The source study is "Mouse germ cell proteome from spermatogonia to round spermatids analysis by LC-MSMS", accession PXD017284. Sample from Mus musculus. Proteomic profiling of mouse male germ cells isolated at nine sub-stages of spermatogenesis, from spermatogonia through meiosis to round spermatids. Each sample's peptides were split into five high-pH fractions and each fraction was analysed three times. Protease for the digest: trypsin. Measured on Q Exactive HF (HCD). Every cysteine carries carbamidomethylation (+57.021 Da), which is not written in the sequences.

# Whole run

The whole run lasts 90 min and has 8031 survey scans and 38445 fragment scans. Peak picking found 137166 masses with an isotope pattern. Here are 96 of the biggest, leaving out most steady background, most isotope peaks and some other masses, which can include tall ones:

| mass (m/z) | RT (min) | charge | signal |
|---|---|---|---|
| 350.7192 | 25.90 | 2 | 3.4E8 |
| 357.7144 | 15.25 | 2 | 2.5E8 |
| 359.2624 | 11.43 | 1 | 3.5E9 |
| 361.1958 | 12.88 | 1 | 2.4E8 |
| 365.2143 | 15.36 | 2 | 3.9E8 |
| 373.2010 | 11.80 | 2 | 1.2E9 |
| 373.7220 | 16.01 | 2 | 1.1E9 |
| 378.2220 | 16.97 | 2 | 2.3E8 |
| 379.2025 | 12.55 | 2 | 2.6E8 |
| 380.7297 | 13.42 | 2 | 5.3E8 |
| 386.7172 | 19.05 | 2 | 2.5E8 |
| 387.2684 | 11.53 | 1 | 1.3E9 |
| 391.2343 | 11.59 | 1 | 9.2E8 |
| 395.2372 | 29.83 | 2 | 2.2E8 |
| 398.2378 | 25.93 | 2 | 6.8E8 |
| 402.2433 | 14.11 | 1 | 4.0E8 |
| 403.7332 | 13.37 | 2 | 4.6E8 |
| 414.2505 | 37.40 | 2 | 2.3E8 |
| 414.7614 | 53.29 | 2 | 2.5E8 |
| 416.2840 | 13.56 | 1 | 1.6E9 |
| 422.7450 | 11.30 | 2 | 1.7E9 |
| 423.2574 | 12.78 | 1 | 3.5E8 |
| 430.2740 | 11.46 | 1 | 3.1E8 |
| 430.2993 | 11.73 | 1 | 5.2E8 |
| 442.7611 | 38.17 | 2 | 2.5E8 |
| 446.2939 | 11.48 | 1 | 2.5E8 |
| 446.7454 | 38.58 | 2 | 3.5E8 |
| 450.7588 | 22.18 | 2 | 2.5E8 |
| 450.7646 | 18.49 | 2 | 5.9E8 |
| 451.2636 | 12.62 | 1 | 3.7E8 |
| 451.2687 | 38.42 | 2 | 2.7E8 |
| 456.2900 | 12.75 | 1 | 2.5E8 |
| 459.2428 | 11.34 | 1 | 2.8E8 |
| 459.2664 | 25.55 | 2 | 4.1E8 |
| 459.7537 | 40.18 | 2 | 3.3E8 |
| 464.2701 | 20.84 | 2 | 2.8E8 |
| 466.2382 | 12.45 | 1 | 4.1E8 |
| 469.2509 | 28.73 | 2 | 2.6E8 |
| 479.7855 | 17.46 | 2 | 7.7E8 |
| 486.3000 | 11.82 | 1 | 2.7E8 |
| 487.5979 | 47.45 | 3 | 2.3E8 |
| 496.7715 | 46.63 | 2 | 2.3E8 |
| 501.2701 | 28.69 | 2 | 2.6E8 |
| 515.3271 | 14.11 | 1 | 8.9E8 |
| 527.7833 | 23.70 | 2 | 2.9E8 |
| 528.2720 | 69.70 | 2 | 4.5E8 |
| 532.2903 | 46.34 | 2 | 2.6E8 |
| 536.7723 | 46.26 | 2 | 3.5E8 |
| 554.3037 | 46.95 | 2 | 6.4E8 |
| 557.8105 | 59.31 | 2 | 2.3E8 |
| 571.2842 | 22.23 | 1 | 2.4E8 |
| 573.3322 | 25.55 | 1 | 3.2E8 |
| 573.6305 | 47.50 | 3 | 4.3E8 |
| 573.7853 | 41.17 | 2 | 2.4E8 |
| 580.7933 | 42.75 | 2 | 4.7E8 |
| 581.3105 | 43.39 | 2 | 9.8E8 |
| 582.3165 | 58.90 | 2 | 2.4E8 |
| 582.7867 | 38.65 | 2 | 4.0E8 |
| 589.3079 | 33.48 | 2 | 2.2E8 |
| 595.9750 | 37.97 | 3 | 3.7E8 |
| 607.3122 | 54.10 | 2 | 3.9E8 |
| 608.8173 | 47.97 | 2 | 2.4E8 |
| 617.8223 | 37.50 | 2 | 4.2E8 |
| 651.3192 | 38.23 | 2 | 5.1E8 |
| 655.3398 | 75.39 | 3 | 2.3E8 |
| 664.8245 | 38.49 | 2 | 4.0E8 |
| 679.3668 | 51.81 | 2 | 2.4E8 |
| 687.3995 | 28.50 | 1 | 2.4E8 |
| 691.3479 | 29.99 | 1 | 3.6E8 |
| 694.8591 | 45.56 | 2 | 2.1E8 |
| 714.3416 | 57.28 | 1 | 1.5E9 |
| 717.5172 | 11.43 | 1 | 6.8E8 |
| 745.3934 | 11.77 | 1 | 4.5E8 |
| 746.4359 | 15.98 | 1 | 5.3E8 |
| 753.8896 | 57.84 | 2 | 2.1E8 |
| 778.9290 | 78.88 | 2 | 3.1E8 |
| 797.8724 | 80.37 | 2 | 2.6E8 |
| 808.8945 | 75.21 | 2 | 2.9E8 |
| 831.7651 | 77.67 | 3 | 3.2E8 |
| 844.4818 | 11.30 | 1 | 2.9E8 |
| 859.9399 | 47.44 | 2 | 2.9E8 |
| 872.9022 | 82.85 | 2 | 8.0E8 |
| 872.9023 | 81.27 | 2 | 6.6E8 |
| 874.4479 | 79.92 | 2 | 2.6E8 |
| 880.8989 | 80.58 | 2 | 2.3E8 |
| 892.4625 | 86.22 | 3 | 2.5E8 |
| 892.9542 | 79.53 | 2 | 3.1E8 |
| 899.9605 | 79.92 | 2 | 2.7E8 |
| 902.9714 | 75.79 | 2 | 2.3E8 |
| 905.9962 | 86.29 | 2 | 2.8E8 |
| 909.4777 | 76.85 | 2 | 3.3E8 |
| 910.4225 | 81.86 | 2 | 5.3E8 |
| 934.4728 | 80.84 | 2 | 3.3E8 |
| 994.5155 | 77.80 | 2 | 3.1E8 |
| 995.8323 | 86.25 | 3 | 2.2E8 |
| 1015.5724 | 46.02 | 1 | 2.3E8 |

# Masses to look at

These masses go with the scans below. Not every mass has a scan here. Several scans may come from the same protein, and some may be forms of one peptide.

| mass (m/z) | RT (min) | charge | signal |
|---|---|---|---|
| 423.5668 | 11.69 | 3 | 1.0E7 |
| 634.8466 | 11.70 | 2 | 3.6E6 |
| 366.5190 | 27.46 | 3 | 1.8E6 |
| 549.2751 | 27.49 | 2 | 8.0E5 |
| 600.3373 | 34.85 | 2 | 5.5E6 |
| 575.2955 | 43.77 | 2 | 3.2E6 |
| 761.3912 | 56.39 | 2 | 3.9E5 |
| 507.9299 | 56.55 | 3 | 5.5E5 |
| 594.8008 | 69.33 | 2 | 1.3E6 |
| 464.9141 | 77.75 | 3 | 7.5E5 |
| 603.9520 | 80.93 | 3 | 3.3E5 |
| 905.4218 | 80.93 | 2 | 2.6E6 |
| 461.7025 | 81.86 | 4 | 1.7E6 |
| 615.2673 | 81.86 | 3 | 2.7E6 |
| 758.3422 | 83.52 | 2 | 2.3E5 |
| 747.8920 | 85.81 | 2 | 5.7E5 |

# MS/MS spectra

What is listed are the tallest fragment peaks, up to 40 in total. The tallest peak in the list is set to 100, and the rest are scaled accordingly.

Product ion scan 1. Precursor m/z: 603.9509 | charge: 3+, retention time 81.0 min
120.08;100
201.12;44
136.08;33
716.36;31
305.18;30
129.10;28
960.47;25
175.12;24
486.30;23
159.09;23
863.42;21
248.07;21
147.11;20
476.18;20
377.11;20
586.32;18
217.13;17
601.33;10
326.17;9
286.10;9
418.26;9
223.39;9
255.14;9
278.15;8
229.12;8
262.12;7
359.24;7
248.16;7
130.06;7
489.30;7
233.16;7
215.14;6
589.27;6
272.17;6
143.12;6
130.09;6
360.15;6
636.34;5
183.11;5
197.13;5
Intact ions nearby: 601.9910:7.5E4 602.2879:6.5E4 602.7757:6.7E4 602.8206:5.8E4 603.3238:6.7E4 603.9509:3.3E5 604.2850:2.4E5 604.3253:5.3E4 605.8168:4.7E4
ID: SCEVLFNPFDDITPR
Confidence in the match: confident
Assigned peaks: imm(F) = 120.08, y1+ = 175.12, int. IT-H2O = 197.13, int. EV-CO = 201.12, int. IT = 215.14, int. EV = 229.12, b2+ = 248.07, y2-NH3+ = 255.14, int. FN = 262.12, y2+ = 272.17, int. PFD = 360.15, b3+ = 377.11, b4+ = 476.18, y4+ = 486.30, b5+ = 589.27, y5+ = 601.33, y6+ = 716.36, y7+ = 863.42, y8+ = 960.47

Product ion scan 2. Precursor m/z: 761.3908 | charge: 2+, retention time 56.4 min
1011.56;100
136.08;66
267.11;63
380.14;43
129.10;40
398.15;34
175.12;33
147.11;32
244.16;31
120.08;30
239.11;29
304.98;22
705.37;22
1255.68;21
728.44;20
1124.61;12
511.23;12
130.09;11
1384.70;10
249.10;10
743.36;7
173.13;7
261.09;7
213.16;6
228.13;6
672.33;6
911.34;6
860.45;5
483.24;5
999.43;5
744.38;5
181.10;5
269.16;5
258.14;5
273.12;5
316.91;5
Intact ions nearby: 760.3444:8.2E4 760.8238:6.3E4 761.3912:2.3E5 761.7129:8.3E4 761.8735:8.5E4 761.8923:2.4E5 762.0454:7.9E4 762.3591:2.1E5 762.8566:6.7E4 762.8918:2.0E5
ID: HEMLPAN[+0.9840]LIQAQR
Confidence in the match: probable
Assigned peaks: y1+ = 175.12, a2+ = 239.11, b2-H2O+ = 249.10, b2+ = 267.11, b3-H2O+ = 380.14, b3+ = 398.15, a4+ = 483.24, b4+ = 511.23, y6+ = 728.44, y9+ = 1011.56, y11+ = 1255.68

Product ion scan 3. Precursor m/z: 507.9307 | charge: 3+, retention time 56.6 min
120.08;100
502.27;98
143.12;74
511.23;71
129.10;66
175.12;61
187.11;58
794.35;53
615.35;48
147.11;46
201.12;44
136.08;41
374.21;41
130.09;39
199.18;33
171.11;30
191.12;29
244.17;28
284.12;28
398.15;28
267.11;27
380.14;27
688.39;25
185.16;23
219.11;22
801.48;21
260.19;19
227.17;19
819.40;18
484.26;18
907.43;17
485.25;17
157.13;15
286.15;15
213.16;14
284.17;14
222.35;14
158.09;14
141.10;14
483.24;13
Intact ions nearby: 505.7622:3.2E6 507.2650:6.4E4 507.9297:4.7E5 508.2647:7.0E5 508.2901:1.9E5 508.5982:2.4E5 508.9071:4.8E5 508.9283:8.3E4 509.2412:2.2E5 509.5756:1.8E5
The same neutral mass as scan 2, in a different charge state and at about the same time. The peaks in common include that scan's b2+, b3+, b4+ and y1+.
ID: HEMLPAN[+0.9840]LIQAQR
Confidence in the match: probable
Assigned peaks: y1-NH3+ = 158.09, y1+ = 175.12, b2+ = 267.11, int. PAN[+0.9840] = 284.12, y2-NH3+ = 286.15, y3+ = 374.21, b3-H2O+ = 380.14, b3+ = 398.15, a4+ = 483.24, y4-H2O+ = 484.26, y4-NH3+ = 485.25, y4+ = 502.27, b4+ = 511.23, y5+ = 615.35, b7+ = 794.35, b8+ = 907.43

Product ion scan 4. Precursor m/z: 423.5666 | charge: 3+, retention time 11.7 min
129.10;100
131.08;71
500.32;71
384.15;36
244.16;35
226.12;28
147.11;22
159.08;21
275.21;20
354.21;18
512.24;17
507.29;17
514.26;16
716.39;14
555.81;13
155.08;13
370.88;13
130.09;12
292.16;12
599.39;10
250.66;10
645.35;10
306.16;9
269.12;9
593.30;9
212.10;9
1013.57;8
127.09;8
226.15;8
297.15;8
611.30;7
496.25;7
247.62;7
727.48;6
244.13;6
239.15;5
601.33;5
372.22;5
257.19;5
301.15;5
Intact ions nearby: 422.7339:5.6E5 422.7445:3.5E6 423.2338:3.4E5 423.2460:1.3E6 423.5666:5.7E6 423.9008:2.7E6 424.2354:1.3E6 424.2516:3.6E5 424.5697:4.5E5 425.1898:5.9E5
ID: SAPGGGN[+0.9840]KVPQKK
Confidence in the match: probable
Assigned peaks: y1-H2O+ = 129.10, y1-NH3+ = 130.09, a2+ = 131.08, y1+ = 147.11, b2+ = 159.08, int. PGG = 212.10, int. APG = 226.12, y4++ = 250.66, y2-H2O+ = 257.19, int. PGGG = 269.12, y2+ = 275.21, int. GN[+0.9840]K = 301.15, int. PQK = 354.21, y11+++ = 370.88, int. PGGGN[+0.9840] = 384.15, y4+ = 500.32, y10++ = 507.29, int. PGGGN[+0.9840]K = 512.24, y11++ = 555.81, y5+ = 599.39, y6+ = 727.48, y10+ = 1013.57

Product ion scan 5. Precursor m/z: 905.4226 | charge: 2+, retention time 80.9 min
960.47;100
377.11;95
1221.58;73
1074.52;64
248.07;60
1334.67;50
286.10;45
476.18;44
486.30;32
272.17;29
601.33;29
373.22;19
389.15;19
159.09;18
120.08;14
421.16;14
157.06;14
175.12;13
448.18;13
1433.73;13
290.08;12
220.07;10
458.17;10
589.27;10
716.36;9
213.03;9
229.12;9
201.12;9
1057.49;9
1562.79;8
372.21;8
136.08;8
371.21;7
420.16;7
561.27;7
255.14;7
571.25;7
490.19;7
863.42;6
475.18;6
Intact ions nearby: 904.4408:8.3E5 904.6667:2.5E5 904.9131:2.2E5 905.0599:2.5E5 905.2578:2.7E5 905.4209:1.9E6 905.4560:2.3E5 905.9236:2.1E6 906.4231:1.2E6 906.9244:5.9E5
The same neutral mass as scan 1, at another charge and at about the same time. The peaks in common include scan 1's b5+, y1+, y2+, y4+, y5+, y6+, y7+ and y8+.
ID: SCEVLFNPFDDITPR
Confidence in the match: confident
Assigned peaks: imm(F) = 120.08, y1+ = 175.12, int. EV-CO = 201.12, a2+ = 220.07, int. EV = 229.12, b2+ = 248.07, y2-NH3+ = 255.14, y2+ = 272.17, int. CE = 290.08, y3+ = 373.22, b3+ = 377.11, int. CEV = 389.15, a4+ = 448.18, b4-H2O+ = 458.17, int. PFDD = 475.18, b4+ = 476.18, y4+ = 486.30, a5+ = 561.27, b5-H2O+ = 571.25, b5+ = 589.27, y5+ = 601.33, y6+ = 716.36, y7+ = 863.42, y8+ = 960.47, y9-NH3+ = 1057.49, y9+ = 1074.52, y10+ = 1221.58, y11+ = 1334.67, y12+ = 1433.73, y13+ = 1562.79

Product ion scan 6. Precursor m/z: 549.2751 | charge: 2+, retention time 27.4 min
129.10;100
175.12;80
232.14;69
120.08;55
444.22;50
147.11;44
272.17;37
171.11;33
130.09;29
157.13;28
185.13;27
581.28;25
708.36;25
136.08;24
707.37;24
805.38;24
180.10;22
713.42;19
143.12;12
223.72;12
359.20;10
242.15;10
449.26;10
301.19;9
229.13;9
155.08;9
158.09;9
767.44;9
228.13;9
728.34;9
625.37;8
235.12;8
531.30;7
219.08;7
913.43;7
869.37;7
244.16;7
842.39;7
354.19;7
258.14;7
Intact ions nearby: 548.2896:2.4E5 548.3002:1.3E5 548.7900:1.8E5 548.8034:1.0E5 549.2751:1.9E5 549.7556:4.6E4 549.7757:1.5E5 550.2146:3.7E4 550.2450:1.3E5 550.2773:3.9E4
ID: LAANFHPDGR
Confidence in the match: confident
Assigned peaks: imm(F) = 120.08, a2+ = 157.13, y1-NH3+ = 158.09, y1+ = 175.12, b2+ = 185.13, y2+ = 232.14, int. HP = 235.12, y4+ = 444.22, y5+ = 581.28, y6+ = 728.34, y7+ = 842.39, y8+ = 913.43

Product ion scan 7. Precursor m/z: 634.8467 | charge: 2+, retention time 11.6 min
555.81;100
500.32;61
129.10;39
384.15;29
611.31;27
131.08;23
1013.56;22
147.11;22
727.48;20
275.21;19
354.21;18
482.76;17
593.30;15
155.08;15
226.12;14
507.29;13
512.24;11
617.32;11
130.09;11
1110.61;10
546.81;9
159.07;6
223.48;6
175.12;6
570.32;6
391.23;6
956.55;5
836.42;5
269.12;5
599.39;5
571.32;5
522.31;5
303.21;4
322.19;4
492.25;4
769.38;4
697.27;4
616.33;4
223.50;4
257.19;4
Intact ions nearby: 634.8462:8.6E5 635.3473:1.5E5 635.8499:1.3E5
Same neutral mass as scan 4, at another charge and at about the same time. The peaks in common include scan 4's y1+, y2+, y4+, y5+, y6+, y10+, y10++ and y11++.
ID: SAPGGGN[+0.9840]KVPQKK
Confidence in the match: probable
Assigned peaks: y1-H2O+ = 129.10, y1-NH3+ = 130.09, a2+ = 131.08, y1+ = 147.11, int. PG = 155.08, b2+ = 159.07, int. PQ = 226.12, y2-H2O+ = 257.19, int. PGGG = 269.12, y2+ = 275.21, int. PQK = 354.21, int. PGGGN[+0.9840] = 384.15, y4+ = 500.32, y10++ = 507.29, int. PGGGN[+0.9840]K = 512.24, y11++ = 555.81, y5+ = 599.39, y6+ = 727.48, b9+ = 769.38, y9+ = 956.55, y10+ = 1013.56, y11+ = 1110.61

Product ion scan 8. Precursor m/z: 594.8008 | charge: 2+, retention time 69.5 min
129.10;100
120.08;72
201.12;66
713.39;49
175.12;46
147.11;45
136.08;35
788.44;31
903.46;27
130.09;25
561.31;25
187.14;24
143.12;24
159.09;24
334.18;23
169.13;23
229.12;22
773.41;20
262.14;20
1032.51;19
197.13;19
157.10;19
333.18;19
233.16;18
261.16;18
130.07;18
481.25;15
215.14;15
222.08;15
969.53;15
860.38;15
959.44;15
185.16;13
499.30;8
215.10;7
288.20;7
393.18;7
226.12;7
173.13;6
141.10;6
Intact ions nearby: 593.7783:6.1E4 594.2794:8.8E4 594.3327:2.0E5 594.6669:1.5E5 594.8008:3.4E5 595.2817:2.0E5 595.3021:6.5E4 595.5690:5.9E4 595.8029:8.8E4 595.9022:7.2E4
ID: GVEDGGLSWLR
Confidence in the match: confident
Assigned peaks: a2+ = 129.10, b2+ = 157.10, imm(W) = 159.09, y1+ = 175.12, y2+ = 288.20, y4+ = 561.31, y7+ = 788.44, y8+ = 903.46, y9+ = 1032.51
Probable second peptide in the scan: RTGAIVDVPVGEELLGR (3+), giving b5+ = 499.30, b7+ = 713.39, y7+ = 773.41, y9+ = 969.53

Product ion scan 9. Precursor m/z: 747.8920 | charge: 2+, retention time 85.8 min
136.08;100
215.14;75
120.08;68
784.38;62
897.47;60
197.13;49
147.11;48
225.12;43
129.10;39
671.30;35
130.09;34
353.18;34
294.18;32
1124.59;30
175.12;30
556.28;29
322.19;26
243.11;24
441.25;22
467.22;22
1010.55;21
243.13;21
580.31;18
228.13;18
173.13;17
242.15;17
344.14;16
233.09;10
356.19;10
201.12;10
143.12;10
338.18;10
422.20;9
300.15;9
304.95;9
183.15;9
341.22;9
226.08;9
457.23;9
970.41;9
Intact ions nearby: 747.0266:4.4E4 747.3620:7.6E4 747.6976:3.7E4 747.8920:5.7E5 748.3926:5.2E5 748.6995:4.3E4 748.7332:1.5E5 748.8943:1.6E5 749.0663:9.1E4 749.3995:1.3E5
ID: ELQNLLLDDFFK
Confidence in the match: confident
Assigned peaks: imm(F) = 120.08, y1-H2O+ = 129.10, y1-NH3+ = 130.09, y1+ = 147.11, a2+ = 215.14, b2-H2O+ = 225.12, int. NL = 228.13, int. LQ = 242.15, int. QN = 243.11, b2+ = 243.13, y2+ = 294.18, int. NLL = 341.22, int. LDD = 344.14, b3-H2O+ = 353.18, int. LQN = 356.19, y3+ = 441.25, int. LLDD = 457.23, b4-H2O+ = 467.22, y4+ = 556.28, b5-H2O+ = 580.31, y5+ = 671.30, y6+ = 784.38, y7+ = 897.47, y8+ = 1010.55, y9+ = 1124.59

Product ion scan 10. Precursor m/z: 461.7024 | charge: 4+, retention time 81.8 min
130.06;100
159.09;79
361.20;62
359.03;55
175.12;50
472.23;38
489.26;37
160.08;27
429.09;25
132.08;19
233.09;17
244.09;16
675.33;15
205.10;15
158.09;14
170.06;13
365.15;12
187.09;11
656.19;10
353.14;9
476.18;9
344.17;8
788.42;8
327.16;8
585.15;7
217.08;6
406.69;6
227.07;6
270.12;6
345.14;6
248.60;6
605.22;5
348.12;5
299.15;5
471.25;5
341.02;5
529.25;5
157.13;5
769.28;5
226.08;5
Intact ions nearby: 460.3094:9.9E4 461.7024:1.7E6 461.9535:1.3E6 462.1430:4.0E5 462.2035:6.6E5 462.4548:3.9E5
ID: MTDQEAIQDLWQWR with an aluminium ion in place of three protons (+23.958 Da); the site is not settled
Confidence in the match: probable
Assigned peaks: y1-NH3+ = 158.09, imm(W) = 159.09, y1+ = 175.12, a2+ = 205.10, int. TD = 217.08, b2+ = 233.09, int. DQ = 244.09, y2-NH3+ = 344.17, int. TDQ = 345.14, b3+ = 348.12, y2+ = 361.20, y3-H2O+ = 471.25, y3-NH3+ = 472.23, b4+ = 476.18, y3+ = 489.26, b5+ = 605.22, y4+ = 675.33, y5+ = 788.42

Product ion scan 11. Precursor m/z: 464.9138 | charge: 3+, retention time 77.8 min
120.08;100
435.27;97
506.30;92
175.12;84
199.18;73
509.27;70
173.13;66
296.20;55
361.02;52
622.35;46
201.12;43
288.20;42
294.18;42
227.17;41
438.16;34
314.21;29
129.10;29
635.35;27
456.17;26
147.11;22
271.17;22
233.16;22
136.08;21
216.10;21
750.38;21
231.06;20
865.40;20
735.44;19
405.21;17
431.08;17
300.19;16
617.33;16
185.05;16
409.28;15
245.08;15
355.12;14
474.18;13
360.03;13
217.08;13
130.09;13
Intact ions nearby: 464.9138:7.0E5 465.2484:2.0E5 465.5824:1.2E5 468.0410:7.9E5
ID: EDQTLALLSQFK
Confidence in the match: confident
Assigned peaks: imm(F) = 120.08, y1-H2O+ = 129.10, y1-NH3+ = 130.09, y1+ = 147.11, a2+ = 217.08, b2+ = 245.08, y2+ = 294.18, int. LLS-H2O = 296.20, int. LLS = 314.21, b3-H2O+ = 355.12, y3-NH3+ = 405.21, b4-H2O+ = 456.17, b4+ = 474.18, y4+ = 509.27, y5+ = 622.35, y6+ = 735.44

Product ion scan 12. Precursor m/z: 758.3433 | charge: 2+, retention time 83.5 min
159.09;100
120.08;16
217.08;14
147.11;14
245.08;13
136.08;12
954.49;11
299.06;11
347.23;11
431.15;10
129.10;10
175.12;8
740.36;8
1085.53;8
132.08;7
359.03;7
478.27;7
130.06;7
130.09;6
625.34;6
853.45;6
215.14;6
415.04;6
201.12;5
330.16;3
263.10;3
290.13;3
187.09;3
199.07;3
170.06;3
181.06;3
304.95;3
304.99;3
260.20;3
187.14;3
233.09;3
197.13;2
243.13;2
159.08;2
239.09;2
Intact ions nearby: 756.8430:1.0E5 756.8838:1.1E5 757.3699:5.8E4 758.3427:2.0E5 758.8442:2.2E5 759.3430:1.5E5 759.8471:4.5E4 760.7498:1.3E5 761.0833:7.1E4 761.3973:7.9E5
ID: DEWMTIDFMSIK
Confidence in the match: confident
Assigned peaks: imm(F) = 120.08, y1-H2O+ = 129.10, y1-NH3+ = 130.09, y1+ = 147.11, imm(W) = 159.09, int. TI-CO = 187.14, int. TI-H2O = 197.13, int. SI = 201.12, int. TI = 215.14, a2+ = 217.08, int. MT = 233.09, b2+ = 245.08, y2+ = 260.20, int. DF = 263.10, int. TID = 330.16, y3+ = 347.23, b3+ = 431.15, y4+ = 478.27, y5+ = 625.34, y6+ = 740.36, y7+ = 853.45, y8+ = 954.49, y9+ = 1085.53

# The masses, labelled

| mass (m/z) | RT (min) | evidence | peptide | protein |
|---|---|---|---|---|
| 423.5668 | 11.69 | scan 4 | SAPGGGN[+0.9840]KVPQKK | Npm1 |
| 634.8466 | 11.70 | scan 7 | SAPGGGN[+0.9840]KVPQKK | Npm1 |
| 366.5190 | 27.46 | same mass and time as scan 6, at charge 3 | LAANFHPDGR | Tbc1d25 |
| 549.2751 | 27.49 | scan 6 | LAANFHPDGR | Tbc1d25 |
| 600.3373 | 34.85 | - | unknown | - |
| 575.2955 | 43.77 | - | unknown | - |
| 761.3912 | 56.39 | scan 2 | HEMLPAN[+0.9840]LIQAQR | Pgd |
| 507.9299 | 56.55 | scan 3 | HEMLPAN[+0.9840]LIQAQR | Pgd |
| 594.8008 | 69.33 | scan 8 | GVEDGGLSWLR | Cwf19l2 |
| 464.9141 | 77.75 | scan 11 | EDQTLALLSQFK | Cwc27 |
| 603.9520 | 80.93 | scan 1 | SCEVLFNPFDDITPR | Cwc27 |
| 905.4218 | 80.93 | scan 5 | SCEVLFNPFDDITPR | Cwc27 |
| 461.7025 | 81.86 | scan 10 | MTDQEAIQDLWQWR with an aluminium ion in place of three protons (+23.958 Da); the site is not settled | Npm1 |
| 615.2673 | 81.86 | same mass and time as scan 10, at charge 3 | MTDQEAIQDLWQWR, carrying an aluminium ion in place of three protons (+23.958 Da) at an undetermined site | Npm1 |
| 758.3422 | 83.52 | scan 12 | DEWMTIDFMSIK | Cwf19l2 |
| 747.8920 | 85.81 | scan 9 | ELQNLLLDDFFK | Pgd |

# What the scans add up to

- Scans 1, 5 and 11: 2 peptides of Spliceosome-associated protein CWC27 homolog (Cwc27, Q3TKY6). These scans cover residues 163-177 and 379-390 of its 469 residues.
- Scans 2, 3 and 9: 2 peptides of 6-phosphogluconate dehydrogenase, decarboxylating (Pgd, Q9DCD0). These scans cover residues 385-396 and 435-447 of its 483 residues.
- Scans 4, 7 and 10: 2 peptides of Nucleophosmin (Npm1, Q61937). These scans cover residues 143-155 and 276-289 of its 292 residues.
- Scans 8 and 12: 2 peptides of CWF19-like protein 2 (Cwf19l2, Q8BG79). These scans cover residues 149-160 and 220-230 of its 887 residues.